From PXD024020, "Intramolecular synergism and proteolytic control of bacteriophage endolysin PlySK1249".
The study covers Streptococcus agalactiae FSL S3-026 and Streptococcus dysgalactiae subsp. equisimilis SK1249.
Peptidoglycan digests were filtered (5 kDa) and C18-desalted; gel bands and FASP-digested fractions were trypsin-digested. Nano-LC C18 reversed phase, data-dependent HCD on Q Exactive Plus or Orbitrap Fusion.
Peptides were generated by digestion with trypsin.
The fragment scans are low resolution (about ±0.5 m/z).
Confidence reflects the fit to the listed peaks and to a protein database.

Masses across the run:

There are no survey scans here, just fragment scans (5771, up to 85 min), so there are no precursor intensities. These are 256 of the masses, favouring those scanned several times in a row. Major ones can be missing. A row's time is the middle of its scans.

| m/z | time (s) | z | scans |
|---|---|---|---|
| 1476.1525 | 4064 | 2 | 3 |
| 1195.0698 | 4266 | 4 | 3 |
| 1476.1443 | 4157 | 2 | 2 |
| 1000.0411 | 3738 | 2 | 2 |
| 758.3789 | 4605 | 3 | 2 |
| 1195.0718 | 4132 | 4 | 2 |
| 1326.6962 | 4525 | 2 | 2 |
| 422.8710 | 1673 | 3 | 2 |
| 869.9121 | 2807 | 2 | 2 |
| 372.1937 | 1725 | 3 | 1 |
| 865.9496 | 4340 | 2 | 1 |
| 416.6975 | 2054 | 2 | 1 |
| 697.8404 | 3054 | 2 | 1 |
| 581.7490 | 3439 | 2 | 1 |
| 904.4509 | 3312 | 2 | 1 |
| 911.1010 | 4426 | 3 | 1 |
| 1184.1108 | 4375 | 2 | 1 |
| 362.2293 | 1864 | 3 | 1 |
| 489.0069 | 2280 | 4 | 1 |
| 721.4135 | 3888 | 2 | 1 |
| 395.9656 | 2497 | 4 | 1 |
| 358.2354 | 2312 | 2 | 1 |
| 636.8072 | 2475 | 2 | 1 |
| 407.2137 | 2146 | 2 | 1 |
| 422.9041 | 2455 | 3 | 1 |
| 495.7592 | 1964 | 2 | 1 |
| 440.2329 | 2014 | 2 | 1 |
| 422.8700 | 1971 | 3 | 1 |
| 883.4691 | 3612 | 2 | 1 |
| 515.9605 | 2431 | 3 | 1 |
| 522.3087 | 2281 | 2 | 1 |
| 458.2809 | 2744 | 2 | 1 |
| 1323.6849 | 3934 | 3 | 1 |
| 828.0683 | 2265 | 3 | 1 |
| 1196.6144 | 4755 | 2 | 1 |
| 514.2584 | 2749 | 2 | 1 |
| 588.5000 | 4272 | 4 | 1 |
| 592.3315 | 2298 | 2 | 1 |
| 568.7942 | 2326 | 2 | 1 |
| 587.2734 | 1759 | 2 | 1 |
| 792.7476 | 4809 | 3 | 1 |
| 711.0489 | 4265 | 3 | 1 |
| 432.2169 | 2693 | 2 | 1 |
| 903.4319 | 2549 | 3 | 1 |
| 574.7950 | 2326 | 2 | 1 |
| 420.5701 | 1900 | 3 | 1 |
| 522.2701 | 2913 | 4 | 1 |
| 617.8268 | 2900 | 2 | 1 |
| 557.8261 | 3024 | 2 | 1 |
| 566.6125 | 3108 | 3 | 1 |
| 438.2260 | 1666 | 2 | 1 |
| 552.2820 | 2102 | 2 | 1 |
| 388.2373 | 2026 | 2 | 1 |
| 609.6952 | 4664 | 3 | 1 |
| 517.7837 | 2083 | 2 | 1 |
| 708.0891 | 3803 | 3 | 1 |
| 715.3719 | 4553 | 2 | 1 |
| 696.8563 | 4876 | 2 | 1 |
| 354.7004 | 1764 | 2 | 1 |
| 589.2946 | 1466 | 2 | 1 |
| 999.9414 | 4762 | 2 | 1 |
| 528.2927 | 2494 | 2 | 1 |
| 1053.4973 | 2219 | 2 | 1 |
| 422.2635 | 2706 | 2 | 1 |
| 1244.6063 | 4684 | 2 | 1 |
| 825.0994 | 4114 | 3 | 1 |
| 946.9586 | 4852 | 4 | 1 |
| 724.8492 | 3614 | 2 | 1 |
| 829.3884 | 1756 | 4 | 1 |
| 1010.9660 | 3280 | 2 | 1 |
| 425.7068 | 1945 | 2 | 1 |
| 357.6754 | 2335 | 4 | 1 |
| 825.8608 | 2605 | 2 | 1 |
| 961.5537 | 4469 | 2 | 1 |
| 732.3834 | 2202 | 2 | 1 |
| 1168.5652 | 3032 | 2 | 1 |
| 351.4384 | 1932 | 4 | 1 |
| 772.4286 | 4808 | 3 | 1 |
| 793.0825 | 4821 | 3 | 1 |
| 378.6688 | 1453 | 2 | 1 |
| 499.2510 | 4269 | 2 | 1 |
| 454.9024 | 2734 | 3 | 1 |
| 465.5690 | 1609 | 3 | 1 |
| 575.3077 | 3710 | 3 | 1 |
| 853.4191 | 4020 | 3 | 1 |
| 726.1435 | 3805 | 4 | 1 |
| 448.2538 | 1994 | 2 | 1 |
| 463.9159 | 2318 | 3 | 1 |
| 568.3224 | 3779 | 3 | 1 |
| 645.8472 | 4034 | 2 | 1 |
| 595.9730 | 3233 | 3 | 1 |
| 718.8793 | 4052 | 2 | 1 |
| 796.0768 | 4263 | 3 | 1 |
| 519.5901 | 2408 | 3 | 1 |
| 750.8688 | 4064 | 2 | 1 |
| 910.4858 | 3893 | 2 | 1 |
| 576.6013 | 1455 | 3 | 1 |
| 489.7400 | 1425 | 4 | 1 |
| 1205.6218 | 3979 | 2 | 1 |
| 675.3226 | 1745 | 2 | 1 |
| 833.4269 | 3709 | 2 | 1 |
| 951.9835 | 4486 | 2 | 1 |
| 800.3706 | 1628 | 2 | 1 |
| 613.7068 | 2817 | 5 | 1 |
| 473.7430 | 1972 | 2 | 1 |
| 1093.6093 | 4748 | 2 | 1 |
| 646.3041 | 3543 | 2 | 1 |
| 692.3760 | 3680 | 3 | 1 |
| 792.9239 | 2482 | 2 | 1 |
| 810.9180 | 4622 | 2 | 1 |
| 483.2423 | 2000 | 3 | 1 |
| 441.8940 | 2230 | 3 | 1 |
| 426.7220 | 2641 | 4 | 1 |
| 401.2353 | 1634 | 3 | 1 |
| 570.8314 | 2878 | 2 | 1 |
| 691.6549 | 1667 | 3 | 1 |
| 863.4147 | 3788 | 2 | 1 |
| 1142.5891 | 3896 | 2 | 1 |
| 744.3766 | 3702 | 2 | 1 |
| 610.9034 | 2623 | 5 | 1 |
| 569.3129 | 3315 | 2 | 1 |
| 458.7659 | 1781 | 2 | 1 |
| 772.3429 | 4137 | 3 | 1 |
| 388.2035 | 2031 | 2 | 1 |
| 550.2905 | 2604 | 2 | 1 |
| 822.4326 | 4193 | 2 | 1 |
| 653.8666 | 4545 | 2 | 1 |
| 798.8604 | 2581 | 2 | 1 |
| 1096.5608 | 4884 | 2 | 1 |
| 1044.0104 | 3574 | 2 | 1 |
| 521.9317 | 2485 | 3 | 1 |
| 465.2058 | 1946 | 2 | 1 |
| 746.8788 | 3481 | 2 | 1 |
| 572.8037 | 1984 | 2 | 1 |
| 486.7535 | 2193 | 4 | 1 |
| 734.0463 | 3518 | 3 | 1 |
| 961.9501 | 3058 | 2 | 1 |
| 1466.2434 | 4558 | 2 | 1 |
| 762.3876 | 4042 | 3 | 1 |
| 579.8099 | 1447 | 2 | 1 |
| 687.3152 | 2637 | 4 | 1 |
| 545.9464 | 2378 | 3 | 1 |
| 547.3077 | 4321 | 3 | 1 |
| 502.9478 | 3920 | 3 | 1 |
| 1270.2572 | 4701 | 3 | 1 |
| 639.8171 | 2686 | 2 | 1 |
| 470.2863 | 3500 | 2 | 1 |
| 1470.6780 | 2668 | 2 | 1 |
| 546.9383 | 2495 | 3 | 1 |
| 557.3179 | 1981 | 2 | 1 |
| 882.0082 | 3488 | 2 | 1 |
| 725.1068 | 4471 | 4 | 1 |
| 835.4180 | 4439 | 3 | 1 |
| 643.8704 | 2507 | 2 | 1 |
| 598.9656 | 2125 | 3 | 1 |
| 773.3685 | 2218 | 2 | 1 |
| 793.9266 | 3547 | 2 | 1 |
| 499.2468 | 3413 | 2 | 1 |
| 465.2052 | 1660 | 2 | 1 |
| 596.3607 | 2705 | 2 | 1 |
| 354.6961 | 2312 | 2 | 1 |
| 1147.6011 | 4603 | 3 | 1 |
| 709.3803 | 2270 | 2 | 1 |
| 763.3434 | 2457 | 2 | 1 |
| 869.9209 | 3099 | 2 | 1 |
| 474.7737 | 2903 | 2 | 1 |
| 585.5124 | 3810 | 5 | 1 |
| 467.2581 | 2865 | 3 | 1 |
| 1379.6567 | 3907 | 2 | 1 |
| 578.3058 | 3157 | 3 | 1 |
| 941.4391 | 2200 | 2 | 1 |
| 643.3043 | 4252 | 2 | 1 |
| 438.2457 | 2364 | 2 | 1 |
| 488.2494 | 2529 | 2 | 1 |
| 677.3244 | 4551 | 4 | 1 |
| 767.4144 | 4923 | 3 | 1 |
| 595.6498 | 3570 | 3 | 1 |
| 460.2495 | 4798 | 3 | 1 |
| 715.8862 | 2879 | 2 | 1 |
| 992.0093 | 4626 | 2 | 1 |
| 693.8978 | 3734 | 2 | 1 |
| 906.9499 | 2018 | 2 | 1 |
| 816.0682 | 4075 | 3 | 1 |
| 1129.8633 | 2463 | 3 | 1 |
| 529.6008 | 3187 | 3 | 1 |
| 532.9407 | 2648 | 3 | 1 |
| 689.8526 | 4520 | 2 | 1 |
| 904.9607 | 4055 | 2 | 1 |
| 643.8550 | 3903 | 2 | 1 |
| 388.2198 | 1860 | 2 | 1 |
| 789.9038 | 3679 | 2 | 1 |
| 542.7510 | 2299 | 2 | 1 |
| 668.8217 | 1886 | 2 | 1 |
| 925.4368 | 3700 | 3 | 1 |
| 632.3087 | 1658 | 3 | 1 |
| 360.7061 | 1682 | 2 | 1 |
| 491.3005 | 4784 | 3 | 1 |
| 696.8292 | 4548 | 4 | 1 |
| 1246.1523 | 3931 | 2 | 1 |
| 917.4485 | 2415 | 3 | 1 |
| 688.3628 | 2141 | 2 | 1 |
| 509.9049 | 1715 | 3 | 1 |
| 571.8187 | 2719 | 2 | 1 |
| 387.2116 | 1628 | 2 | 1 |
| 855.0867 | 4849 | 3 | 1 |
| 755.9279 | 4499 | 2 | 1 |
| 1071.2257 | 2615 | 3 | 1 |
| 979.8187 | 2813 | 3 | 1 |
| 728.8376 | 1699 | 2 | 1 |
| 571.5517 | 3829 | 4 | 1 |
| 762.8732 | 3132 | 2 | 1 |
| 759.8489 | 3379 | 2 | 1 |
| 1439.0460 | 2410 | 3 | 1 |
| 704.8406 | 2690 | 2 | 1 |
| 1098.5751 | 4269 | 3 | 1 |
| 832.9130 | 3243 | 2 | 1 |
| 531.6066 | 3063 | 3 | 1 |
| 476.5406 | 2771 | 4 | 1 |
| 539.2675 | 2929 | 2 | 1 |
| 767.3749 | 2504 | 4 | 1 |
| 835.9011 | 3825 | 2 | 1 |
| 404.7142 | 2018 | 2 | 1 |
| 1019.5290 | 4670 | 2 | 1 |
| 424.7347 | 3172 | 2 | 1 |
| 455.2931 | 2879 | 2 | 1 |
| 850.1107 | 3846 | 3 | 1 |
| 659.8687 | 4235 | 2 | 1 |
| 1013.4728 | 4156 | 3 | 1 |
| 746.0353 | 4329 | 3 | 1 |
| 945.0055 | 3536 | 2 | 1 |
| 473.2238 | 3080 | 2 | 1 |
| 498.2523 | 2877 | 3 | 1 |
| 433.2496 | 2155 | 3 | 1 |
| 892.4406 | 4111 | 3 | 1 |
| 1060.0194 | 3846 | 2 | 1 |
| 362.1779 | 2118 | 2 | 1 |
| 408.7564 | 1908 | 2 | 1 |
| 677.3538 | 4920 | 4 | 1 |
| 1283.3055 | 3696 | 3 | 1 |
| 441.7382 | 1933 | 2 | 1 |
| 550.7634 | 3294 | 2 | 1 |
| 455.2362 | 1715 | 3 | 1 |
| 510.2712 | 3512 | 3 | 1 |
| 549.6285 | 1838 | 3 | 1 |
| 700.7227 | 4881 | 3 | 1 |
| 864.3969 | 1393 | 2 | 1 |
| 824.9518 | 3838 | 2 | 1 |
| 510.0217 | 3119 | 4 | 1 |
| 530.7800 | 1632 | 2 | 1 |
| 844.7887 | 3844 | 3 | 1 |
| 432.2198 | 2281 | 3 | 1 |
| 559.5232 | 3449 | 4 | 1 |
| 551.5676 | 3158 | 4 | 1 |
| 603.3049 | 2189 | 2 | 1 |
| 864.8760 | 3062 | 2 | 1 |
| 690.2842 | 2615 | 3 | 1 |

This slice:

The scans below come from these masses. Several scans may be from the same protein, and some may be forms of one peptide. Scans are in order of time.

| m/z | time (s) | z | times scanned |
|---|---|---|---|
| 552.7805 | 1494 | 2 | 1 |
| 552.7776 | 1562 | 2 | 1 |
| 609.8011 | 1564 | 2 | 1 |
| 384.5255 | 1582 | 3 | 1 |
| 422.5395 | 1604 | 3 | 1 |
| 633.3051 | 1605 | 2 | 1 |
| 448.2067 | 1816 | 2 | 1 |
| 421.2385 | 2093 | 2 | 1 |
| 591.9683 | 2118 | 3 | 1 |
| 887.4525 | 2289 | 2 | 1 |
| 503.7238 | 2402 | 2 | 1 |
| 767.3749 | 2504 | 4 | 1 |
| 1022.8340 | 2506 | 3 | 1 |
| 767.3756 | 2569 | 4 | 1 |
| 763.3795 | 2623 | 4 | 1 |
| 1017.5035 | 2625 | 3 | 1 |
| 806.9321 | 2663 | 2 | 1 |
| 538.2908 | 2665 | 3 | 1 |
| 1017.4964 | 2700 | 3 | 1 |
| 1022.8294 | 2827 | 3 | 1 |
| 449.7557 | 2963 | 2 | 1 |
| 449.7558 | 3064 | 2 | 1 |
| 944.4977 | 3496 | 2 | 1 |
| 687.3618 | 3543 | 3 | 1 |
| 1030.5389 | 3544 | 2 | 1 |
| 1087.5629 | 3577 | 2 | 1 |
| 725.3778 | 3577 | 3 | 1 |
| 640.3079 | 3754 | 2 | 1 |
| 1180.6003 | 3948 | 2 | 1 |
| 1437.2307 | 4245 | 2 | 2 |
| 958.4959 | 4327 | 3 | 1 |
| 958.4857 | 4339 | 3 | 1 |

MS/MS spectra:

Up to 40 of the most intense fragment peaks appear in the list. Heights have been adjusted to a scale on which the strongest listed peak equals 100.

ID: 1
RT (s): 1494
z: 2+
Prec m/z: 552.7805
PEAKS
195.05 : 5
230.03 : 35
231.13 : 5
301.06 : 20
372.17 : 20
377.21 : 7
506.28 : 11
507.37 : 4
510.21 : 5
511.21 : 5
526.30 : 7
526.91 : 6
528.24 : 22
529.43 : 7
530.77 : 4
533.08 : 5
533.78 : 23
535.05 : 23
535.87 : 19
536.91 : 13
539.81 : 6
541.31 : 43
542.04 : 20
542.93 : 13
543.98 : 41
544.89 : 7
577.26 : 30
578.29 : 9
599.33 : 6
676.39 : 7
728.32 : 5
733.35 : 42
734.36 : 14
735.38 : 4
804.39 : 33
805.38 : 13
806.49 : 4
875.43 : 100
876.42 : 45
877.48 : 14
Interpreted peaks:
377.21: y3
506.28: y4
577.26: y5
676.39: y6
733.35: y7
804.39: y8
875.43: y9
230.03: b2
301.06: b3
372.17: b4
528.24: b6
599.33: b7
728.32: b8
510.21: b6-H2O
543.98: precursor-H2O²⁺
507.37: y4 M+1
529.43: b6 M+1
578.29: y5 M+1
734.36: y7 M+1
805.38: y8 M+1
876.42: y9 M+1
Best candidate: TQAAGVAETEK
Assignment confidence: 0.99
Source protein: Matrixin (NCTC8181_02089, A0A0H1YZP0)

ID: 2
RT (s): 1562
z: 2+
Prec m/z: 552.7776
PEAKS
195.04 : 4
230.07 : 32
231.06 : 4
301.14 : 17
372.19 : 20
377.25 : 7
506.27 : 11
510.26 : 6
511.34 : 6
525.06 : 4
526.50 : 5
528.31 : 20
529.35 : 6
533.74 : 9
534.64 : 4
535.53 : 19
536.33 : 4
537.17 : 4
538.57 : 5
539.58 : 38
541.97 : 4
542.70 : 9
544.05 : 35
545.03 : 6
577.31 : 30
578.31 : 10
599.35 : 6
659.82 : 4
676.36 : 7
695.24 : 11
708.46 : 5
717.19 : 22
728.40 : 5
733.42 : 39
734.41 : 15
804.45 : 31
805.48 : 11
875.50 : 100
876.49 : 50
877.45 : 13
The same precursor as scan 1. Recurring here: that scan's b8, y3, y4, y5, y6, y7, y8 and y9.
Interpreted peaks:
377.25: y3
506.27: y4
577.31: y5
676.36: y6
733.42: y7
804.45: y8
875.50: y9
230.07: b2
301.14: b3
372.19: b4
528.31: b6
599.35: b7
728.40: b8
510.26: b6-H2O
544.05: precursor-H2O²⁺
529.35: b6 M+1
578.31: y5 M+1
734.41: y7 M+1
805.48: y8 M+1
876.49: y9 M+1
Best candidate: TQAAGVAETEK
Assignment confidence: 0.99
Source protein: Matrixin (NCTC8181_02089, A0A0H1YZP0)

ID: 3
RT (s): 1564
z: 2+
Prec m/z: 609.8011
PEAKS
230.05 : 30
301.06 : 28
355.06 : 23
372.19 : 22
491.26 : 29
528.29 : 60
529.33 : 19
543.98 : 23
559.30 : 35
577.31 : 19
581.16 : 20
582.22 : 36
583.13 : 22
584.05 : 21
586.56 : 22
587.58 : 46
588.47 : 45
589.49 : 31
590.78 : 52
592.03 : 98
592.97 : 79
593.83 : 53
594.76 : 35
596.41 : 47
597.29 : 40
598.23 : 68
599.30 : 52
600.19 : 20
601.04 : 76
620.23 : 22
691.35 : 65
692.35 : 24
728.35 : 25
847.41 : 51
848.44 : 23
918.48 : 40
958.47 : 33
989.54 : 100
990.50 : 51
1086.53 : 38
Compared with scan 1, this peptide measures about 114.04 Da heavier. Recurring here: that scan's b2, b3, b4, b6 and b8. Shifted by that mass: that scan's y3 to 491.26 (y4 here), y4 to 620.23 (y5 here), y5 to 691.35 (y6 here), y7 to 847.41 (y8 here), y8 to 918.48 (y9 here).
Interpreted peaks:
491.26: y4
620.23: y5
691.35: y6
847.41: y8
918.48: y9
989.54: y10
559.30: y11²⁺
230.05: b2
301.06: b3
372.19: b4
528.29: b6
728.35: b8
958.47: b10
1086.53: b11
543.98: b11²⁺
355.06: b4-NH3
601.04: precursor-H2O²⁺
529.33: b6 M+1
692.35: y6 M+1
848.44: y8 M+1
990.50: y10 M+1
Best candidate: TQAAGVAETEKN
Assignment confidence: 0.99
Source protein: Matrixin (NCTC8181_02089, A0A0H1YZP0)

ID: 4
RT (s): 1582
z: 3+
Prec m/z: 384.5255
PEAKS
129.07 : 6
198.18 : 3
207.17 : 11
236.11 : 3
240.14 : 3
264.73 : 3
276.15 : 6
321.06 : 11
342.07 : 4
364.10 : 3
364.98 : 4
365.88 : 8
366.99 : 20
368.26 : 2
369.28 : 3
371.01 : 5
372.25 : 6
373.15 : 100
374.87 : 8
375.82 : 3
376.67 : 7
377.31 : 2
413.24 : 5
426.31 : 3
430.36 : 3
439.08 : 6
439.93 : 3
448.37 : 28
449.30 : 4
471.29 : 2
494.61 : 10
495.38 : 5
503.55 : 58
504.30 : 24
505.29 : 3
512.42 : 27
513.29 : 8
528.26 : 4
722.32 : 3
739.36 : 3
Interpreted peaks:
276.15: y2
413.24: y3
207.17: y3²⁺
528.26: y4
264.73: y4²⁺
374.87: y6²⁺
448.37: y7²⁺
512.42: y8²⁺
739.36: b6
240.14: b2-NH3
Best candidate: KQFGYDHTR
Assignment confidence: 0.99
Source protein: Matrixin (NCTC8181_02089, A0A0H1YZP0)

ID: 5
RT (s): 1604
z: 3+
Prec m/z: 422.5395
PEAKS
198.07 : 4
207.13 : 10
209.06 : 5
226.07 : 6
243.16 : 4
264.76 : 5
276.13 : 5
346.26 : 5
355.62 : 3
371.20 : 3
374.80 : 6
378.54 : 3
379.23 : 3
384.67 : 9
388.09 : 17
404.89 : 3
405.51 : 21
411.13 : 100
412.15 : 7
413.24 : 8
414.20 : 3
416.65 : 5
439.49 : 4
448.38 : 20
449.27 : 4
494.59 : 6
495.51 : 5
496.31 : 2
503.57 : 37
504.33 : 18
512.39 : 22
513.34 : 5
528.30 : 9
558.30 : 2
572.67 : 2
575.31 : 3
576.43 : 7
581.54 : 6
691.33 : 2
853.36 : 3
Against scan 4, this peptide measures about 114.04 Da heavier. The peaks in common include that scan's y2, y3, y3²⁺, y4, y6²⁺, y7²⁺ and y8²⁺. Shifted by that mass: scan 4's b6 to 853.36 (b7 here).
Interpreted peaks:
276.13: y2
413.24: y3
207.13: y3²⁺
528.30: y4
691.33: y5
346.26: y5²⁺
374.80: y6²⁺
448.38: y7²⁺
512.39: y8²⁺
576.43: y9²⁺
384.67: y9³⁺
243.16: b2
371.20: b3
575.31: b5
853.36: b7
414.20: y3 M+1
Best candidate: NKQFGYDHTR
Assignment confidence: 0.99
Source protein: Matrixin (NCTC8181_02089, A0A0H1YZP0)

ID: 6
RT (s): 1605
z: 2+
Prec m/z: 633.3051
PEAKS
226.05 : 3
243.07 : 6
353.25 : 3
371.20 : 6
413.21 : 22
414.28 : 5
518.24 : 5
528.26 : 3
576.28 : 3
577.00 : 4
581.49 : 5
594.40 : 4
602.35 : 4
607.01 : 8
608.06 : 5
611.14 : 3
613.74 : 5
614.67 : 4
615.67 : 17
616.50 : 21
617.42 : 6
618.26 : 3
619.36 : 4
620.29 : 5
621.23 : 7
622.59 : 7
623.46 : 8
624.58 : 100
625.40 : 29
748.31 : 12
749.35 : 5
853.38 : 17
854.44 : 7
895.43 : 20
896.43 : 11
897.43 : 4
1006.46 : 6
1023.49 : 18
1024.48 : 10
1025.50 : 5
Same neutral mass as scan 5, at another charge and at about the same time. Recurring here: scan 5's b2, b3, b7, y3, y4 and y9²⁺.
Interpreted peaks:
413.21: y3
528.26: y4
748.31: y6
895.43: y7
1023.49: y8
576.28: y9²⁺
243.07: b2
371.20: b3
518.24: b4
853.38: b7
1006.46: y8-NH3
226.05: b2-NH3
353.25: b3-H2O
624.58: precursor-H2O²⁺
414.28: y3 M+1
749.35: y6 M+1
854.44: b7 M+1
896.43: y7 M+1
1024.48: y8 M+1
Best candidate: NKQFGYDHTR
Assignment confidence: 0.99
Source protein: Matrixin (NCTC8181_02089, A0A0H1YZP0)

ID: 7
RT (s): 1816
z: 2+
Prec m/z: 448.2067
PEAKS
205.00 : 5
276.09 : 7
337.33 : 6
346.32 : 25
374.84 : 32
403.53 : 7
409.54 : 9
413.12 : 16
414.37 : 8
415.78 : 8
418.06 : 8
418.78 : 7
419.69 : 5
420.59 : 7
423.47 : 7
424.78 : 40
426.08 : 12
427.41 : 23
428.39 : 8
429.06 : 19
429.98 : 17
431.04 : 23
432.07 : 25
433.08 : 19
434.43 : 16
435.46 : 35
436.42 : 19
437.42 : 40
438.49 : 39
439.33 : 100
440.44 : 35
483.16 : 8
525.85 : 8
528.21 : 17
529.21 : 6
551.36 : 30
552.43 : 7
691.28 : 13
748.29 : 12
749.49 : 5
Against scan 4, this peptide measures about 256.16 Da lighter. Shared peaks include that scan's y2, y3, y4 and y6²⁺. Shifted by that mass: scan 4's b6 to 483.16 (b4 here).
Interpreted peaks:
276.09: y2
413.12: y3
528.21: y4
691.28: y5
346.32: y5²⁺
748.29: y6
374.84: y6²⁺
205.00: b2
483.16: b4
439.33: precursor-H2O²⁺
529.21: y4 M+1
749.49: y6 M+1
Best candidate: FGYDHTR
Assignment confidence: 0.99
Source protein: Matrixin (NCTC8181_02089, A0A0H1YZP0)

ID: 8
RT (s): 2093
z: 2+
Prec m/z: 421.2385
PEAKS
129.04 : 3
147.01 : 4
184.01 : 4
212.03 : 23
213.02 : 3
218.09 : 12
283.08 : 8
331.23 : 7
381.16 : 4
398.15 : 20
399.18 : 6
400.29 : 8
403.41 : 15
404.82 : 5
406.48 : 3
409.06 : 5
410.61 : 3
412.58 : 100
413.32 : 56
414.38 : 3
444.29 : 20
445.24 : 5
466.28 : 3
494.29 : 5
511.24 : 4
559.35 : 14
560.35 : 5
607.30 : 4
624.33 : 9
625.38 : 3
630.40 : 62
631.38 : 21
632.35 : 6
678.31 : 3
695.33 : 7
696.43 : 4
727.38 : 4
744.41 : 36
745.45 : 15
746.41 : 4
Interpreted peaks:
147.01: y1
218.09: y2
331.23: y3
444.29: y4
559.35: y5
630.40: y6
744.41: y7
212.03: b2
283.08: b3
398.15: b4
511.24: b5
624.33: b6
695.33: b7
129.04: y1-H2O
727.38: y7-NH3
381.16: b4-NH3
494.29: b5-NH3
607.30: b6-NH3
678.31: b7-NH3
184.01: a2
412.58: precursor-H2O²⁺
399.18: b4 M+1
445.24: y4 M+1
560.35: y5 M+1
625.38: b6 M+1
631.38: y6 M+1
745.45: y7 M+1
Best candidate: PNADIIAK
Assignment confidence: 0.90
Source protein: Matrixin (NCTC8181_02089, A0A0H1YZP0)

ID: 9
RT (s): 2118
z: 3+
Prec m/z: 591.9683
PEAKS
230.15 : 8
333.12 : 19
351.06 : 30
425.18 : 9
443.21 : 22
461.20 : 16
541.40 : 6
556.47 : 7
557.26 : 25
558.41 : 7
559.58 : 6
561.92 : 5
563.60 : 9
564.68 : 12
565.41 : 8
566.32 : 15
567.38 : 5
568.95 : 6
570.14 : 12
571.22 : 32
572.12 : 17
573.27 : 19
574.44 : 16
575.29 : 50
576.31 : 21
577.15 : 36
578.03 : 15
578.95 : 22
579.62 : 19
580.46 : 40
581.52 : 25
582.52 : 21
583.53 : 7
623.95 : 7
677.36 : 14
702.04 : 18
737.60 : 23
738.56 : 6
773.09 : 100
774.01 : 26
Interpreted peaks:
623.95: y11²⁺
702.04: y13²⁺
737.60: y14²⁺
773.09: y15²⁺
230.15: b2
557.26: y5-NH3
558.41: y5-NH3 M+1
Best candidate: TQAAGVAETEKNALTNR
Assignment confidence: 0.85
Source protein: Matrixin (NCTC8181_02089, A0A0H1YZP0)

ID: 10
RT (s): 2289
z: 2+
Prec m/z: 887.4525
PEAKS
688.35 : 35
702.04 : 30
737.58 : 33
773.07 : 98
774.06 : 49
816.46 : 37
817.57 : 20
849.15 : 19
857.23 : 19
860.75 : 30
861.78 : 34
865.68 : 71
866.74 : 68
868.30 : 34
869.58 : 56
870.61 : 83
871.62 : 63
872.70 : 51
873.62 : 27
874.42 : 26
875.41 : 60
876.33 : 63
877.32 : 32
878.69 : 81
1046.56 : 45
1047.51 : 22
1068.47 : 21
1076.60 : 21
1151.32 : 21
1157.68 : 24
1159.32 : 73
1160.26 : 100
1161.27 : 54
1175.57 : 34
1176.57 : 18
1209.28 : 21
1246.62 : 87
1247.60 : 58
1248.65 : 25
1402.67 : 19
Same neutral mass as scan 9, in a different charge state, but 3 min later. Shared peaks include that scan's y13²⁺, y14²⁺ and y15²⁺.
Interpreted peaks:
688.35: y6
816.46: y7
1046.56: y9
1175.57: y10
1246.62: y11
1402.67: y13
702.04: y13²⁺
737.58: y14²⁺
773.07: y15²⁺
1068.47: b11-H2O
878.69: precursor-H2O²⁺
817.57: y7 M+1
1047.51: y9 M+1
1176.57: y10 M+1
1247.60: y11 M+1
Best candidate: TQAAGVAETEKNALTNR
Assignment confidence: 0.90
Source protein: Matrixin (NCTC8181_02089, A0A0H1YZP0)

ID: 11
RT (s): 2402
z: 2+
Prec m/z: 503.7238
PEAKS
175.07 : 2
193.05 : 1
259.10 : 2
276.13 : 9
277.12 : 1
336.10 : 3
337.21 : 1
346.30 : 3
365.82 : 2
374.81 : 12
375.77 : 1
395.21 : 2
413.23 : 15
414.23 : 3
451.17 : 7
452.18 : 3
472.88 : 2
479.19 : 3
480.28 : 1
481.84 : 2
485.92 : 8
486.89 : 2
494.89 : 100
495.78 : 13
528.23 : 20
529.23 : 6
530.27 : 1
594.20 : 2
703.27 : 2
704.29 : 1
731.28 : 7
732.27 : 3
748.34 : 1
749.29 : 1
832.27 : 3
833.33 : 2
Against scan 7, the neutral mass is about 111.03 Da heavier. Shared peaks include that scan's y2, y3, y4, y5²⁺ and y6²⁺. Moved by the same mass: that scan's b4 to 594.20 (b5 here).
Interpreted peaks:
175.07: y1
276.13: y2
413.23: y3
528.23: y4
346.30: y5²⁺
374.81: y6²⁺
479.19: b4
594.20: b5
832.27: b7
451.17: a4
703.27: a6
494.89: precursor-H2O²⁺
414.23: y3 M+1
480.28: b4 M+1
529.23: y4 M+1
833.33: b7 M+1
Best candidate: [Gln->pyro-Glu]-QFGYDHTR
Assignment confidence: 0.99
Source protein: Matrixin (NCTC8181_02089, A0A0H1YZP0)

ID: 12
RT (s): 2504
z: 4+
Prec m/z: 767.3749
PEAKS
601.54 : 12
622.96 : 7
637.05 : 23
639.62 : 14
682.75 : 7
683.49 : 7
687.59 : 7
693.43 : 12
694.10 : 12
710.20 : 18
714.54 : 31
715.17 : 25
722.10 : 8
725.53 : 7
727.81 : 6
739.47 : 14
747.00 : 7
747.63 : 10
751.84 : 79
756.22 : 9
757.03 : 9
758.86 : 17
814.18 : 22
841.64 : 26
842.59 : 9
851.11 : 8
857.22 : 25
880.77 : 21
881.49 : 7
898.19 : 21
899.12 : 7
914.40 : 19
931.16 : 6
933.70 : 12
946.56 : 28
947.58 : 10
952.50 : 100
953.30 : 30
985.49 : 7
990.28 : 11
Interpreted peaks:
727.81: y12²⁺
841.64: y15²⁺
898.19: y16²⁺
933.70: y17²⁺
952.50: y26³⁺
601.54: b11²⁺
637.05: b12²⁺
693.43: b13²⁺
722.10: b14²⁺
990.28: b19²⁺
Best candidate: IVNTAEHELGHALGLGHNDQQHSVM[Oxidation]QSK
Assignment confidence: 0.98
Source protein: Matrixin (NCTC8181_02089, A0A0H1YZP0)

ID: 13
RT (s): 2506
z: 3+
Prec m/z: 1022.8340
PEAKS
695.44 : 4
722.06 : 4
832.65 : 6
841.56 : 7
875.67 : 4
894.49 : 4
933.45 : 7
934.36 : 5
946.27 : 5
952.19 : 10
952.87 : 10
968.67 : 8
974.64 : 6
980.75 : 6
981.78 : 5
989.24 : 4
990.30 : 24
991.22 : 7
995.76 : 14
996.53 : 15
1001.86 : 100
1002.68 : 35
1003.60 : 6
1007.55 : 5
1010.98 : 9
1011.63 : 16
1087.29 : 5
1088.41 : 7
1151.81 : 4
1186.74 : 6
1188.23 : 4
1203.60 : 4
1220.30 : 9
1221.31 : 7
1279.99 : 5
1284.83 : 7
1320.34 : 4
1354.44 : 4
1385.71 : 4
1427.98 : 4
Same neutral mass as scan 12, at another charge and at about the same time. Shared peaks include that scan's b14²⁺, b19²⁺, y15²⁺, y17²⁺ and y26³⁺.
Interpreted peaks:
695.44: y6
1088.41: y9
1203.60: y10
841.56: y15²⁺
933.45: y17²⁺
1001.86: y18²⁺
1087.29: y20²⁺
1151.81: y21²⁺
1220.30: y22²⁺
1284.83: y23²⁺
1320.34: y24²⁺
1427.98: y26²⁺
952.19: y26³⁺
894.49: b8
1007.55: b9
1385.71: b13
722.06: b14²⁺
875.67: b17²⁺
990.30: b19²⁺
Best candidate: IVNTAEHELGHALGLGHNDQQHSVM[Oxidation]QSK
Assignment confidence: 0.99
Source protein: Matrixin (NCTC8181_02089, A0A0H1YZP0)

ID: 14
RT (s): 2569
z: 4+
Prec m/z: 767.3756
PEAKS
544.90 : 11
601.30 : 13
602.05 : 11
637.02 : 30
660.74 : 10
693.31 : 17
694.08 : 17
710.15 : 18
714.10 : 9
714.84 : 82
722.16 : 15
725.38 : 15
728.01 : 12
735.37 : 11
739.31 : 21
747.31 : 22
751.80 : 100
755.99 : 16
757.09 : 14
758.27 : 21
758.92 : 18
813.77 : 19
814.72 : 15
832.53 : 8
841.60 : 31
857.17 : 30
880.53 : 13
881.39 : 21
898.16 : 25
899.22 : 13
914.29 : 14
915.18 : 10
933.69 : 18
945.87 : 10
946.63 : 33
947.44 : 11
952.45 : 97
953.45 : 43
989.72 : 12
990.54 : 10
Same precursor as scan 12. Shared peaks include that scan's b11²⁺, b12²⁺, b14²⁺, y15²⁺, y16²⁺, y17²⁺ and y26³⁺.
Interpreted peaks:
841.60: y15²⁺
898.16: y16²⁺
933.69: y17²⁺
952.45: y26³⁺
601.30: b11²⁺
637.02: b12²⁺
722.16: b14²⁺
832.53: y7 or y15-H2O²⁺
Best candidate: IVNTAEHELGHALGLGHNDQQHSVM[Oxidation]QSK
Assignment confidence: 0.98
Source protein: Matrixin (NCTC8181_02089, A0A0H1YZP0)

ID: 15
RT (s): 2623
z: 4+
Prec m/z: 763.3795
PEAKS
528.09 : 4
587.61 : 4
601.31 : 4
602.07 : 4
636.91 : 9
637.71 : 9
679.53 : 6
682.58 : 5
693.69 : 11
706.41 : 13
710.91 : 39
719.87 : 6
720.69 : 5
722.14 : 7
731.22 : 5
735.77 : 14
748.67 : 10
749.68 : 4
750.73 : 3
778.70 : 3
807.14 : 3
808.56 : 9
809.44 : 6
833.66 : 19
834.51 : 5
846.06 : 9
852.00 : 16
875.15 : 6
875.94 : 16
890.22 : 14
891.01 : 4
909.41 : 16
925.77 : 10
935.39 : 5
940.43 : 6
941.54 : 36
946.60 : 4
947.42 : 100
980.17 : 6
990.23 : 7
Relative to scan 12, the neutral mass is about 15.98 Da lighter. Recurring here: scan 12's b12²⁺, b13²⁺ and b19²⁺. Shifted by that mass, divided by the ion's charge: scan 12's y15²⁺ to 833.66, y16²⁺ to 890.22, y17²⁺ to 925.77.
Interpreted peaks:
679.53: y6
748.67: y13²⁺
833.66: y15²⁺
890.22: y16²⁺
925.77: y17²⁺
808.56: y22³⁺
636.91: b12²⁺
693.69: b13²⁺
807.14: b16²⁺
875.94: b17²⁺
990.23: b19²⁺
Best candidate: IVNTAEHELGHALGLGHNDQQHSVMQSK
Assignment confidence: 0.90
Source protein: Matrixin (NCTC8181_02089, A0A0H1YZP0)

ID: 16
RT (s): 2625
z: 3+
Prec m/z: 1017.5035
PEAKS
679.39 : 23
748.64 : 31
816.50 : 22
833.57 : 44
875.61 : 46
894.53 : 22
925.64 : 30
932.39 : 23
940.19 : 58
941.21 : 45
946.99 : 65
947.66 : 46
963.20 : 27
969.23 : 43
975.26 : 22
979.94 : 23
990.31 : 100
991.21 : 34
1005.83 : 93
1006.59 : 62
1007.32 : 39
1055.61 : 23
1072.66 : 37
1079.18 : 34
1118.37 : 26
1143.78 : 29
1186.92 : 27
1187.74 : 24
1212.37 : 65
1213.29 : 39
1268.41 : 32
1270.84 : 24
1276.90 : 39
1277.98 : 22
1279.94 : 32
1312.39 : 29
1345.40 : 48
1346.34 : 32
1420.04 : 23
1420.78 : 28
The same neutral mass as scan 15, at another charge and at about the same time. Shared peaks include that scan's b17²⁺, b19²⁺, y6, y15²⁺ and y17²⁺.
Interpreted peaks:
679.39: y6
816.50: y7
1072.66: y9
833.57: y15²⁺
925.64: y17²⁺
1079.18: y20²⁺
1143.78: y21²⁺
1212.37: y22²⁺
1276.90: y23²⁺
1312.39: y24²⁺
1420.04: y26²⁺
946.99: y26³⁺
979.94: y27³⁺
894.53: b8
1007.32: b9
875.61: b17²⁺
932.39: b18²⁺
990.31: b19²⁺
1118.37: b21²⁺
1186.92: b22²⁺
1279.94: b24²⁺
1345.40: b25²⁺
1055.61: y9-NH3
1420.78: y12-H2O
1270.84: b24-H2O²⁺
Best candidate: IVNTAEHELGHALGLGHNDQQHSVMQSK
Assignment confidence: 0.99
Source protein: Matrixin (NCTC8181_02089, A0A0H1YZP0)

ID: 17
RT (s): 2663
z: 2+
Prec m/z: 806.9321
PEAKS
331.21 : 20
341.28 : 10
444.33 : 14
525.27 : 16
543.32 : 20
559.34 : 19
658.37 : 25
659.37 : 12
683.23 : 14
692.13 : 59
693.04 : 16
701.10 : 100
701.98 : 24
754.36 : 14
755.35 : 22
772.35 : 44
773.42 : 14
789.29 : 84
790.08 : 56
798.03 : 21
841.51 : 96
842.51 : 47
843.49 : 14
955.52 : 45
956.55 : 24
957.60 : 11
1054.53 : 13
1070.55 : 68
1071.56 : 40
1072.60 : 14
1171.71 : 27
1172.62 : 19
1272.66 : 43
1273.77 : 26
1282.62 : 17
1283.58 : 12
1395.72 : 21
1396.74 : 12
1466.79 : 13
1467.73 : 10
Relative to scan 8, this peptide measures about 771.39 Da heavier. The peaks in common include scan 8's y3, y4 and y5. Shifted by that mass: scan 8's b3 to 1054.53 (b10 here), b5 to 1282.62 (b12 here), b6 to 1395.72 (b13 here), b7 to 1466.79 (b14 here).
Interpreted peaks:
331.21: y3
444.33: y4
559.34: y5
841.51: y8
955.52: y9
1070.55: y10
1171.71: y11
1272.66: y12
701.10: y13²⁺
341.28: b3
543.32: b5
658.37: b6
772.35: b7
1054.53: b10
1282.62: b12
1395.72: b13
1466.79: b14
525.27: b5-H2O
754.36: b7-H2O
755.35: b7-NH3
798.03: precursor-H2O²⁺
659.37: b6 M+1
773.42: b7 M+1
842.51: y8 M+1
956.55: y9 M+1
1071.56: y10 M+1
1172.62: y11 M+1
1273.77: y12 M+1
1283.58: b12 M+1
1396.74: b13 M+1
1467.73: b14 M+1
Best candidate: VLQTTDNPNADIIAK
Assignment confidence: 0.99
Source protein: Matrixin (NCTC8181_02089, A0A0H1YZP0)

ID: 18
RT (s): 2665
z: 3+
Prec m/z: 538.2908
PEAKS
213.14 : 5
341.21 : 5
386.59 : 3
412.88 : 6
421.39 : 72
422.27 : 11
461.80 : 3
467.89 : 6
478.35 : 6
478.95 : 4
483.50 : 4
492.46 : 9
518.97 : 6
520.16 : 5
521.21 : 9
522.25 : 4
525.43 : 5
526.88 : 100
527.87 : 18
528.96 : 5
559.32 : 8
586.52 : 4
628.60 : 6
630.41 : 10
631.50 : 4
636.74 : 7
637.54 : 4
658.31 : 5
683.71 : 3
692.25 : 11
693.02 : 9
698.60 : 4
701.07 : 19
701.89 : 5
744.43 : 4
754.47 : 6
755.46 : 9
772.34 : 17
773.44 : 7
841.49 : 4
Same neutral mass as scan 17, at another charge and at about the same time. Shared peaks include scan 17's b3, b6, b7, y5, y8 and y13²⁺.
Interpreted peaks:
559.32: y5
630.41: y6
744.43: y7
841.49: y8
421.39: y8²⁺
478.35: y9²⁺
586.52: y11²⁺
636.74: y12²⁺
701.07: y13²⁺
213.14: b2
341.21: b3
658.31: b6
772.34: b7
492.46: b9²⁺
526.88: y10-H2O²⁺
631.50: y6 M+1
773.44: b7 M+1
Best candidate: VLQTTDNPNADIIAK
Assignment confidence: 0.99
Source protein: Matrixin (NCTC8181_02089, A0A0H1YZP0)

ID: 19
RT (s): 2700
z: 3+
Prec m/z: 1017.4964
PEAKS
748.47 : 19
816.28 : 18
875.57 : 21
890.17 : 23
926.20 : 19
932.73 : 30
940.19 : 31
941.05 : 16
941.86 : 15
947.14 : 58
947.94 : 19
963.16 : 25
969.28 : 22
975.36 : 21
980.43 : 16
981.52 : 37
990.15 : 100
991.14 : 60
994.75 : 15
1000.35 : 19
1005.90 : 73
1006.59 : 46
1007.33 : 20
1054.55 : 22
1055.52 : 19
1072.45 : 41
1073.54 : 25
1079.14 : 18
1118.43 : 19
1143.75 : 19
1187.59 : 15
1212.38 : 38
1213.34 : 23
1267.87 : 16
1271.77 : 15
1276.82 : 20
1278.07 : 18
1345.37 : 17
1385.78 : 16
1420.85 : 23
The same precursor as scan 16. Recurring here: scan 16's b25²⁺, y7, y9, y20²⁺, y21²⁺, y22²⁺, y23²⁺ and y26³⁺.
Interpreted peaks:
816.28: y7
1072.45: y9
1187.59: y10
890.17: y16²⁺
1079.14: y20²⁺
1143.75: y21²⁺
1212.38: y22²⁺
1276.82: y23²⁺
947.14: y26³⁺
1007.33: b9
1385.78: b13
875.57: b17²⁺
932.73: b18²⁺
990.15: b19²⁺
1118.43: b21²⁺
1345.37: b25²⁺
940.19: b26³⁺
748.47: y13²⁺ or b7-NH3
1073.54: y9 M+1
Best candidate: IVNTAEHELGHALGLGHNDQQHSVMQSK
Assignment confidence: 0.90
Source protein: Matrixin (NCTC8181_02089, A0A0H1YZP0)

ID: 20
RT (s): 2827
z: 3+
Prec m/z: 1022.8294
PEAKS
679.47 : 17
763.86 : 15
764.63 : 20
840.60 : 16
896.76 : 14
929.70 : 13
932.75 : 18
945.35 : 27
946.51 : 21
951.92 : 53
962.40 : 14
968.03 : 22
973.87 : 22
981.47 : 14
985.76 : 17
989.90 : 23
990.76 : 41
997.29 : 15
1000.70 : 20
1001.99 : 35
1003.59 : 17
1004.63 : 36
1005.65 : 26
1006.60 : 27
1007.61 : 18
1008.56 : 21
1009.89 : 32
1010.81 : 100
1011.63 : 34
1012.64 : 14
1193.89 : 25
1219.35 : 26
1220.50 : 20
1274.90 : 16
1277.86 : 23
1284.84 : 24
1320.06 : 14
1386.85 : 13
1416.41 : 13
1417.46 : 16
Same precursor as scan 13, but 5 min later. The peaks in common include that scan's b19²⁺, y18²⁺, y23²⁺ and y24²⁺.
Interpreted peaks:
1001.99: y18²⁺
1284.84: y23²⁺
1320.06: y24²⁺
932.75: b18²⁺
989.90: b19²⁺
1417.46: b26²⁺
945.35: b26³⁺
Best candidate: IVNTAEHELGHALGLGHNDQQHSVM[Oxidation]QSK
Assignment confidence: 0.85
Source protein: Matrixin (NCTC8181_02089, A0A0H1YZP0)

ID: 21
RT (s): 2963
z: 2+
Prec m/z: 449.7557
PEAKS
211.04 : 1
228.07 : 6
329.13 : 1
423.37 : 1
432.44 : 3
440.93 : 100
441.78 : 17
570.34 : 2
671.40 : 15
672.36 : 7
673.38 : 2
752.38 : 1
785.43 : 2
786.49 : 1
Interpreted peaks:
570.34: y4
671.40: y5
785.43: y6
228.07: b2
752.38: b6
440.93: precursor-H2O²⁺
672.36: y5 M+1
786.49: y6 M+1
Best candidate: LNTFYLK
Assignment confidence: 0.99
Source protein: Matrixin (NCTC8181_02089, A0A0H1YZP0)

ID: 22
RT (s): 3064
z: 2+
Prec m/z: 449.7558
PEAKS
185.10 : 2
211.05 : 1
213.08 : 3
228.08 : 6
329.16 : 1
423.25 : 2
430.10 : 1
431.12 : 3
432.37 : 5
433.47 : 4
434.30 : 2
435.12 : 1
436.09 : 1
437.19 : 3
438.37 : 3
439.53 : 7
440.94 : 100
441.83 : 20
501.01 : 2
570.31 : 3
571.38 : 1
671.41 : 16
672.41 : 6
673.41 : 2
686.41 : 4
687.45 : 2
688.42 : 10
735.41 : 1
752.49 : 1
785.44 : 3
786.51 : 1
Same precursor as scan 21, but 2 min later. Recurring here: scan 21's b2, y4, y5 and y6.
Interpreted peaks:
423.25: y3
570.31: y4
671.41: y5
785.44: y6
228.08: b2
211.05: b2-NH3
440.94: precursor-H2O²⁺
571.38: y4 M+1
672.41: y5 M+1
786.51: y6 M+1
Best candidate: LNTFYLK
Assignment confidence: 0.99
Source protein: Matrixin (NCTC8181_02089, A0A0H1YZP0)

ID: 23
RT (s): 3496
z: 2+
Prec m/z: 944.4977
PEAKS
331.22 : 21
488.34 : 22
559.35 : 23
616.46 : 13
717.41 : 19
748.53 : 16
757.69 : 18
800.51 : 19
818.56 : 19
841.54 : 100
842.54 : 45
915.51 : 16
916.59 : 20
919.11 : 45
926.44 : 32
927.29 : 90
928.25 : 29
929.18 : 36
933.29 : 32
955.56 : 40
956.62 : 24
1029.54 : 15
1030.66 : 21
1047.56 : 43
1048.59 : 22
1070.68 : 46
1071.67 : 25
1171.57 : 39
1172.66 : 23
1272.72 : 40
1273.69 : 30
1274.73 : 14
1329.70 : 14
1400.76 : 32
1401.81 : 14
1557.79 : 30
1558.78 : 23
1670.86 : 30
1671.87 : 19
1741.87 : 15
Against scan 18, this peptide measures about 275.13 Da heavier. The peaks in common include that scan's y5 and y8. Moved by the same mass: that scan's b2 to 488.34 (b5 here), b3 to 616.46 (b6 here), b7 to 1047.56 (b10 here).
Interpreted peaks:
331.22: y3
559.35: y5
841.54: y8
955.56: y9
1070.68: y10
1171.57: y11
1272.72: y12
1400.76: y13
757.69: y14²⁺
488.34: b5
616.46: b6
717.41: b7
818.56: b8
1047.56: b10
1329.70: b13
1557.79: b15
1670.86: b16
1741.87: b17
748.53: y14-H2O²⁺
800.51: b8-H2O
915.51: b9-H2O
1029.54: b10-H2O
842.54: y8 M+1
956.62: y9 M+1
1048.59: b10 M+1
1071.67: y10 M+1
1172.66: y11 M+1
1273.69: y12 M+1
1401.81: y13 M+1
1558.78: b15 M+1
1671.87: b16 M+1
Best candidate: GAFVLQTTDNPNADIIAK
Assignment confidence: 0.99
Source protein: Matrixin (NCTC8181_02089, A0A0H1YZP0)

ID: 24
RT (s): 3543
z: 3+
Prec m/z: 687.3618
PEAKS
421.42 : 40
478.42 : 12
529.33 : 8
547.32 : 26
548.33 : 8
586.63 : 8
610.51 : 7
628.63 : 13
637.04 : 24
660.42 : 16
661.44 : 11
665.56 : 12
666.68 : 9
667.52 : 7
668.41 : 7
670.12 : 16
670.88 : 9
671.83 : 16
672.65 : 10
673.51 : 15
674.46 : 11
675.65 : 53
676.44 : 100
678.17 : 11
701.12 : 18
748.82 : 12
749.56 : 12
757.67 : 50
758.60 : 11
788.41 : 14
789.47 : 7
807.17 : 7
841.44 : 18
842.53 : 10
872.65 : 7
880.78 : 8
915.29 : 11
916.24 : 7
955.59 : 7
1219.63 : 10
Compared with scan 23, the neutral mass is about 172.08 Da heavier. The peaks in common include that scan's y8, y9 and y14²⁺. Moved by the same mass: scan 23's b5 to 660.42 (b7 here), b6 to 788.41 (b8 here), b10 to 1219.63 (b12 here).
Interpreted peaks:
841.44: y8
421.42: y8²⁺
955.59: y9
478.42: y9²⁺
586.63: y11²⁺
637.04: y12²⁺
701.12: y13²⁺
757.67: y14²⁺
807.17: y15²⁺
880.78: y16²⁺
547.32: b6
660.42: b7
788.41: b8
1219.63: b12
610.51: b12²⁺
529.33: b6-H2O
548.33: b6 M+1
789.47: b8 M+1
842.53: y8 M+1
Best candidate: ATGAFVLQTTDNPNADIIAK
Assignment confidence: 0.90
Source protein: Matrixin (NCTC8181_02089, A0A0H1YZP0)

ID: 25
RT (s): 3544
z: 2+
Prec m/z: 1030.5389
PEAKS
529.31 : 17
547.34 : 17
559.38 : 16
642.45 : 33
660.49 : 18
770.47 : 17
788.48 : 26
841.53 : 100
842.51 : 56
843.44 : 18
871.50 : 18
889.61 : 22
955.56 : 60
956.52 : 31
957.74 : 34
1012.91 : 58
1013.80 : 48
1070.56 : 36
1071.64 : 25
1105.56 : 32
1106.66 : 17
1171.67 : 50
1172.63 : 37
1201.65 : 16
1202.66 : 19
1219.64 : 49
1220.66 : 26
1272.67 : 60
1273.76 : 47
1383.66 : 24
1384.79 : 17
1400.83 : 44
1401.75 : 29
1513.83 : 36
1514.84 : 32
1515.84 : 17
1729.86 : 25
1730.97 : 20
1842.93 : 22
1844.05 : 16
Same neutral mass as scan 24, at another charge and at about the same time. Recurring here: that scan's b6, b7, b8, b12, y8 and y9.
Interpreted peaks:
559.38: y5
841.53: y8
955.56: y9
1070.56: y10
1171.67: y11
1272.67: y12
1400.83: y13
1513.83: y14
547.34: b6
660.49: b7
788.48: b8
889.61: b9
1105.56: b11
1219.64: b12
1729.86: b17
1842.93: b18
1383.66: y13-NH3
529.31: b6-H2O
642.45: b7-H2O
770.47: b8-H2O
871.50: b9-H2O
1201.65: b12-H2O
1202.66: b12-NH3
842.51: y8 M+1
956.52: y9 M+1
1071.64: y10 M+1
1106.66: b11 M+1
1172.63: y11 M+1
1220.66: b12 M+1
1273.76: y12 M+1
1384.79: y13-NH3 M+1
1401.75: y13 M+1
1514.84: y14 M+1
1730.97: b17 M+1
1844.05: b18 M+1
Best candidate: ATGAFVLQTTDNPNADIIAK
Assignment confidence: 0.99
Source protein: Matrixin (NCTC8181_02089, A0A0H1YZP0)

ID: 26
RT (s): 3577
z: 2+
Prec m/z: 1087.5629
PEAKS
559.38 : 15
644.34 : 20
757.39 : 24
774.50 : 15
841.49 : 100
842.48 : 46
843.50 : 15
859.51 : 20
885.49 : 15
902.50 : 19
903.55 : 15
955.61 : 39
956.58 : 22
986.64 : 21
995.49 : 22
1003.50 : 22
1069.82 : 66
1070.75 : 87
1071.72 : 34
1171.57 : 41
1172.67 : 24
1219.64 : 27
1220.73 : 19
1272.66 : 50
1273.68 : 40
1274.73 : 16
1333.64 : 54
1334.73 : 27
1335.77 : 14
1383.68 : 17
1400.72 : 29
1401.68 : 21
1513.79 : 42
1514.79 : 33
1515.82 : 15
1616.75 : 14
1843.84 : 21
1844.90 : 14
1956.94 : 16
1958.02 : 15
Relative to scan 24, the neutral mass is about 114.05 Da heavier. The peaks in common include that scan's y8 and y9. Shifted by that mass: scan 24's b7 to 774.50 (b8 here), b8 to 902.50 (b9 here), b12 to 1333.64 (b13 here).
Interpreted peaks:
559.38: y5
841.49: y8
955.61: y9
1070.75: y10
1171.57: y11
1272.66: y12
1400.72: y13
1513.79: y14
995.49: y19²⁺
774.50: b8
902.50: b9
1003.50: b10
1219.64: b12
1333.64: b13
1843.84: b18
1956.94: b19
1383.68: y13-NH3
644.34: b7-NH3
757.39: b8-NH3
885.49: b9-NH3
842.48: y8 M+1
956.58: y9 M+1
1071.72: y10 M+1
1172.67: y11 M+1
1220.73: b12 M+1
1273.68: y12 M+1
1334.73: b13 M+1
1401.68: y13 M+1
1514.79: y14 M+1
1844.90: b18 M+1
1958.02: b19 M+1
Best candidate: NATGAFVLQTTDNPNADIIAK
Assignment confidence: 0.99
Source protein: Matrixin (NCTC8181_02089, A0A0H1YZP0)

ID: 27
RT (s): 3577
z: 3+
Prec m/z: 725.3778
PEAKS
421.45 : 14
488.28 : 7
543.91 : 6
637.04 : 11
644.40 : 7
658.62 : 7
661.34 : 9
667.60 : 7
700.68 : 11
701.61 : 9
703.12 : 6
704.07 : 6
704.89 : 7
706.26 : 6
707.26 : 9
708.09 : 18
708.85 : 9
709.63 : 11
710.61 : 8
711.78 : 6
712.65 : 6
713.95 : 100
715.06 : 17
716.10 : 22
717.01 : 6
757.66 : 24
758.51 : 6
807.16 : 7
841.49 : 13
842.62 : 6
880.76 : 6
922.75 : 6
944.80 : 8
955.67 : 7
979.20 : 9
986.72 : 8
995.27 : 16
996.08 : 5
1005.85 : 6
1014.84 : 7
Same neutral mass as scan 26, at another charge and at about the same time. The peaks in common include that scan's y8, y9 and y19²⁺.
Interpreted peaks:
841.49: y8
421.45: y8²⁺
955.67: y9
637.04: y12²⁺
700.68: y13²⁺
757.66: y14²⁺
807.16: y15²⁺
880.76: y16²⁺
944.80: y18²⁺
995.27: y19²⁺
661.34: b7
667.60: b13²⁺
716.10: b14²⁺
979.20: b19²⁺
644.40: b7-NH3
543.91: b11-H2O²⁺
842.62: y8 M+1
Best candidate: NATGAFVLQTTDNPNADIIAK
Assignment confidence: 0.90
Source protein: Matrixin (NCTC8181_02089, A0A0H1YZP0)

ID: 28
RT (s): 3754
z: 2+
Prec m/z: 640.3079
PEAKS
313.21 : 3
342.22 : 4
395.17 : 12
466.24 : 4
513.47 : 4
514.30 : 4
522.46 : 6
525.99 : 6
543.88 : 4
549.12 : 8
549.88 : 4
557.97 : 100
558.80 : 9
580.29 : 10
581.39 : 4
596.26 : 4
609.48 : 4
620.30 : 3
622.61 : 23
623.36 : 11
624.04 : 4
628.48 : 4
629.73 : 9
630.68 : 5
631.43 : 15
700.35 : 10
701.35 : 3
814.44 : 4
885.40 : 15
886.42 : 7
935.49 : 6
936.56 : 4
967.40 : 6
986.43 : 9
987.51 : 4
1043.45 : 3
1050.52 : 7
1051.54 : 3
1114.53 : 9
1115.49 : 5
Interpreted peaks:
395.17: y4
466.24: y5
580.29: y6
967.40: y9
313.21: b3
514.30: b5
700.35: b6
814.44: b7
885.40: b8
986.43: b9
1043.45: b10
1114.53: b11
631.43: precursor-H2O²⁺
581.39: y6 M+1
701.35: b6 M+1
886.42: b8 M+1
987.51: b9 M+1
1115.49: b11 M+1
Best candidate: QAISNWNATGAF
Assignment confidence: 0.99
Source protein: Matrixin (NCTC8181_02089, A0A0H1YZP0)

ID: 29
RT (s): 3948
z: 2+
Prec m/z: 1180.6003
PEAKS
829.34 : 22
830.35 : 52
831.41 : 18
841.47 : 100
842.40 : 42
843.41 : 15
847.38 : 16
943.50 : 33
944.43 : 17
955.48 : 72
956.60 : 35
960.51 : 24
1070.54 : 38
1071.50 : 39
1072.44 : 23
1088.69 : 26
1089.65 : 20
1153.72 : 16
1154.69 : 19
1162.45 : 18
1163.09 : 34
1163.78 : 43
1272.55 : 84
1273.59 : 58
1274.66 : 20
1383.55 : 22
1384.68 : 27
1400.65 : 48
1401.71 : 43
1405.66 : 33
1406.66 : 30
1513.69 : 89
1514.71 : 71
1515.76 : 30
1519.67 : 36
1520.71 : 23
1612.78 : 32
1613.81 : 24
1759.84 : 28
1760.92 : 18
Against scan 27, this peptide measures about 186.07 Da heavier. The peaks in common include that scan's y8 and y9. Shifted by that mass: that scan's b7 to 847.38 (b8 here).
Interpreted peaks:
841.47: y8
955.48: y9
1070.54: y10
1272.55: y12
1400.65: y13
1513.69: y14
1612.78: y15
1759.84: y16
847.38: b8
960.51: b9
1088.69: b10
1405.66: b13
1519.67: b14
1383.55: y13-NH3
829.34: b8-H2O
830.35: b8-NH3
943.50: b9-NH3
1071.50: b10-NH3
831.41: b8-NH3 M+1
842.40: y8 M+1
944.43: b9-NH3 M+1
956.60: y9 M+1
1072.44: b10-NH3 M+1
1089.65: b10 M+1
1273.59: y12 M+1
1401.71: y13 M+1
1406.66: b13 M+1
1514.71: y14 M+1
1520.71: b14 M+1
1613.81: y15 M+1
1760.92: y16 M+1
Best candidate: WNATGAFVLQTTDNPNADIIAK
Assignment confidence: 0.90
Source protein: Matrixin (NCTC8181_02089, A0A0H1YZP0)

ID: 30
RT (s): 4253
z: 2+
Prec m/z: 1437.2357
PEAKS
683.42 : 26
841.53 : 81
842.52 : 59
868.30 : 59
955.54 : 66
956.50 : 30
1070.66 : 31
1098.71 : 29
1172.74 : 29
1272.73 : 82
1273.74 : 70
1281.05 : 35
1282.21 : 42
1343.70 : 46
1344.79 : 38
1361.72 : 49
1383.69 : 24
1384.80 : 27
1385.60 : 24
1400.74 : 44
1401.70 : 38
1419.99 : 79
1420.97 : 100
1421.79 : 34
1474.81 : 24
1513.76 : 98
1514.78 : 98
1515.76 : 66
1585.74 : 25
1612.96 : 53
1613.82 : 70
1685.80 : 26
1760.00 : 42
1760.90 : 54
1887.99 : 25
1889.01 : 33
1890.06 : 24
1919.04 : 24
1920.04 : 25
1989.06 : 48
Compared with scan 29, the neutral mass is about 513.27 Da heavier. Recurring here: that scan's y8, y9, y10, y12, y13, y14, y15 and y16. Moved by the same mass: scan 29's b13 to 1919.04 (b18 here).
Interpreted peaks:
841.53: y8
955.54: y9
1070.66: y10
1272.73: y12
1400.74: y13
1513.76: y14
1612.96: y15
1760.00: y16
1887.99: y18
1989.06: y19
1281.05: y24²⁺
1919.04: b18
1383.69: y13-NH3
683.42: b6-NH3
1343.70: b13-NH3
1685.80: b16-NH3
956.50: y9 M+1
1273.74: y12 M+1
1344.79: b13-NH3 M+1
1401.70: y13 M+1
1514.78: y14 M+1
1760.90: y16 M+1
1889.01: y18 M+1
1920.04: b18 M+1
Best candidate: QAISNWNATGAFVLQTTDNPNADIIAK
Assignment confidence: 0.90
Source protein: Matrixin (NCTC8181_02089, A0A0H1YZP0)

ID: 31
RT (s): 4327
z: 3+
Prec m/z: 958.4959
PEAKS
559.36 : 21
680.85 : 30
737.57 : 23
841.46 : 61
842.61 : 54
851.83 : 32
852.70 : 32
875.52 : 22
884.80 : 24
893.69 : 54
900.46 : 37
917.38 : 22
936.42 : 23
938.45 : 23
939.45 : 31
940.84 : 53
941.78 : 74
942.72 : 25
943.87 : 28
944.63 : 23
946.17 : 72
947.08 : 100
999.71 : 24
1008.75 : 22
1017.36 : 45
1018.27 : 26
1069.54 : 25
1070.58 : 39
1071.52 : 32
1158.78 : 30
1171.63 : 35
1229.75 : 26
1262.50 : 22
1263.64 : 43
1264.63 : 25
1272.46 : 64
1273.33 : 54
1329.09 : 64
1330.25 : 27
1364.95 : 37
Relative to scan 27, the neutral mass is about 699.35 Da heavier. The peaks in common include that scan's y8. Shifted by that mass, divided by the ion's charge: scan 27's b13²⁺ to 1017.36 (b19²⁺ here), b19²⁺ to 1329.09 (b25²⁺ here).
Interpreted peaks:
559.36: y5
841.46: y8
1070.58: y10
1171.63: y11
680.85: b13²⁺
737.57: b14²⁺
851.83: b16²⁺
1017.36: b19²⁺
1329.09: b25²⁺
938.45: y9-NH3
893.69: b17-H2O²⁺
1272.46: y12 or b24²⁺
1071.52: y10 M+1
Best candidate: QAISNWNATGAFVLQTTDNPNADIIAK
Assignment confidence: 0.60
Source protein: Matrixin (NCTC8181_02089, A0A0H1YZP0), if the peptide is right

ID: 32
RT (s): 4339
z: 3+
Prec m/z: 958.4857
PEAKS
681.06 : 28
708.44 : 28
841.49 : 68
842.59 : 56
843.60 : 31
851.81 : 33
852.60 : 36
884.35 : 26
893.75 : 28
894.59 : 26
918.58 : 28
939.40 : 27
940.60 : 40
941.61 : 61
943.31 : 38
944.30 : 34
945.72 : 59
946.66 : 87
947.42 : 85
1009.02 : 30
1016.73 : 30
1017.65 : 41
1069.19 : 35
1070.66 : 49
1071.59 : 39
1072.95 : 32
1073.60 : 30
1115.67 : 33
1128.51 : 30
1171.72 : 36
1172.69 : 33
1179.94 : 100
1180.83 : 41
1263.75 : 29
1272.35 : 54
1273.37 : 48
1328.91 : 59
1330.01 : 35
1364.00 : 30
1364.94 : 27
Against scan 26, the neutral mass is about 699.32 Da heavier. Recurring here: scan 26's y8, y10 and y11.
Interpreted peaks:
841.49: y8
1070.66: y10
1171.72: y11
681.06: b13²⁺
1272.35: b24²⁺
1328.91: b25²⁺
893.75: b17-H2O²⁺
1071.59: y10 M+1
1172.69: y11 M+1
Best candidate: QAISNWNATGAFVLQTTDNPNADIIAK
Assignment confidence: 0.60
Source protein: Matrixin (NCTC8181_02089, A0A0H1YZP0), if the peptide is right

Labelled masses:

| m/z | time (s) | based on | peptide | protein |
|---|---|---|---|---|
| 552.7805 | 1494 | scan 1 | TQAAGVAETEK | Matrixin (A0A0H1YZP0) |
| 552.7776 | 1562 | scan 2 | TQAAGVAETEK | Matrixin (A0A0H1YZP0) |
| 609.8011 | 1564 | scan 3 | TQAAGVAETEKN | Matrixin (A0A0H1YZP0) |
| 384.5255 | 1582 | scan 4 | KQFGYDHTR | Matrixin (A0A0H1YZP0) |
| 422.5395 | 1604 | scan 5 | NKQFGYDHTR | Matrixin (A0A0H1YZP0) |
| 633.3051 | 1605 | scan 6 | NKQFGYDHTR | Matrixin (A0A0H1YZP0) |
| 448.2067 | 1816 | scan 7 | FGYDHTR | Matrixin (A0A0H1YZP0) |
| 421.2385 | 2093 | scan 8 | PNADIIAK | Matrixin (A0A0H1YZP0) |
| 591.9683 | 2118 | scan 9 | TQAAGVAETEKNALTNR | Matrixin (A0A0H1YZP0) |
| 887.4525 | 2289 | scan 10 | TQAAGVAETEKNALTNR | Matrixin (A0A0H1YZP0) |
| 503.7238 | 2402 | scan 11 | [Gln->pyro-Glu]-QFGYDHTR | Matrixin (A0A0H1YZP0) |
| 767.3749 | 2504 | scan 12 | IVNTAEHELGHALGLGHNDQQHSVM[Oxidation]QSK | Matrixin (A0A0H1YZP0) |
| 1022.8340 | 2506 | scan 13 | IVNTAEHELGHALGLGHNDQQHSVM[Oxidation]QSK | Matrixin (A0A0H1YZP0) |
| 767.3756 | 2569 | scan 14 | IVNTAEHELGHALGLGHNDQQHSVM[Oxidation]QSK | Matrixin (A0A0H1YZP0) |
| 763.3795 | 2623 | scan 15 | IVNTAEHELGHALGLGHNDQQHSVMQSK | Matrixin (A0A0H1YZP0) |
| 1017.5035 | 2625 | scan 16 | IVNTAEHELGHALGLGHNDQQHSVMQSK | Matrixin (A0A0H1YZP0) |
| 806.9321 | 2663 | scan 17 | VLQTTDNPNADIIAK | Matrixin (A0A0H1YZP0) |
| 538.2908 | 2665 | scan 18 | VLQTTDNPNADIIAK | Matrixin (A0A0H1YZP0) |
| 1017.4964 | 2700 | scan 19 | IVNTAEHELGHALGLGHNDQQHSVMQSK | Matrixin (A0A0H1YZP0) |
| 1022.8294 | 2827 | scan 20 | IVNTAEHELGHALGLGHNDQQHSVM[Oxidation]QSK | Matrixin (A0A0H1YZP0) |
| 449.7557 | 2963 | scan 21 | LNTFYLK | Matrixin (A0A0H1YZP0) |
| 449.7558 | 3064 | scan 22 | LNTFYLK | Matrixin (A0A0H1YZP0) |
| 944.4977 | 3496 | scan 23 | GAFVLQTTDNPNADIIAK | Matrixin (A0A0H1YZP0) |
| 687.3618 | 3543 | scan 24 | ATGAFVLQTTDNPNADIIAK | Matrixin (A0A0H1YZP0) |
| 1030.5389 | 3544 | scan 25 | ATGAFVLQTTDNPNADIIAK | Matrixin (A0A0H1YZP0) |
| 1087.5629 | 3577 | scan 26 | NATGAFVLQTTDNPNADIIAK | Matrixin (A0A0H1YZP0) |
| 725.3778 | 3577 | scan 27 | NATGAFVLQTTDNPNADIIAK | Matrixin (A0A0H1YZP0) |
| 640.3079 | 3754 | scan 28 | QAISNWNATGAF | Matrixin (A0A0H1YZP0) |
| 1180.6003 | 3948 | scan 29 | WNATGAFVLQTTDNPNADIIAK | Matrixin (A0A0H1YZP0) |
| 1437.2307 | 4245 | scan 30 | QAISNWNATGAFVLQTTDNPNADIIAK | Matrixin (A0A0H1YZP0) |
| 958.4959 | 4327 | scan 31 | QAISNWNATGAFVLQTTDNPNADIIAK (uncertain) | Matrixin (A0A0H1YZP0), if the peptide is right |
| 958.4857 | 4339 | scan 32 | QAISNWNATGAFVLQTTDNPNADIIAK (uncertain) | Matrixin (A0A0H1YZP0), if the peptide is right |

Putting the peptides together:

- Scans 1, 2, 3, 4, 5, 6, 7, 8, 9, 10, 11, 12, 13, 14, 15, 16, 17, 18, 19, 20, 21, 22, 23, 24, 25, 26, 27, 28, 29 and 30: 17 peptides of Matrixin (NCTC8181_02089, A0A0H1YZP0). These scans cover residues 116-142, 149-165 and 173-217 of its 236 residues. Scans 31 and 32 may belong here too.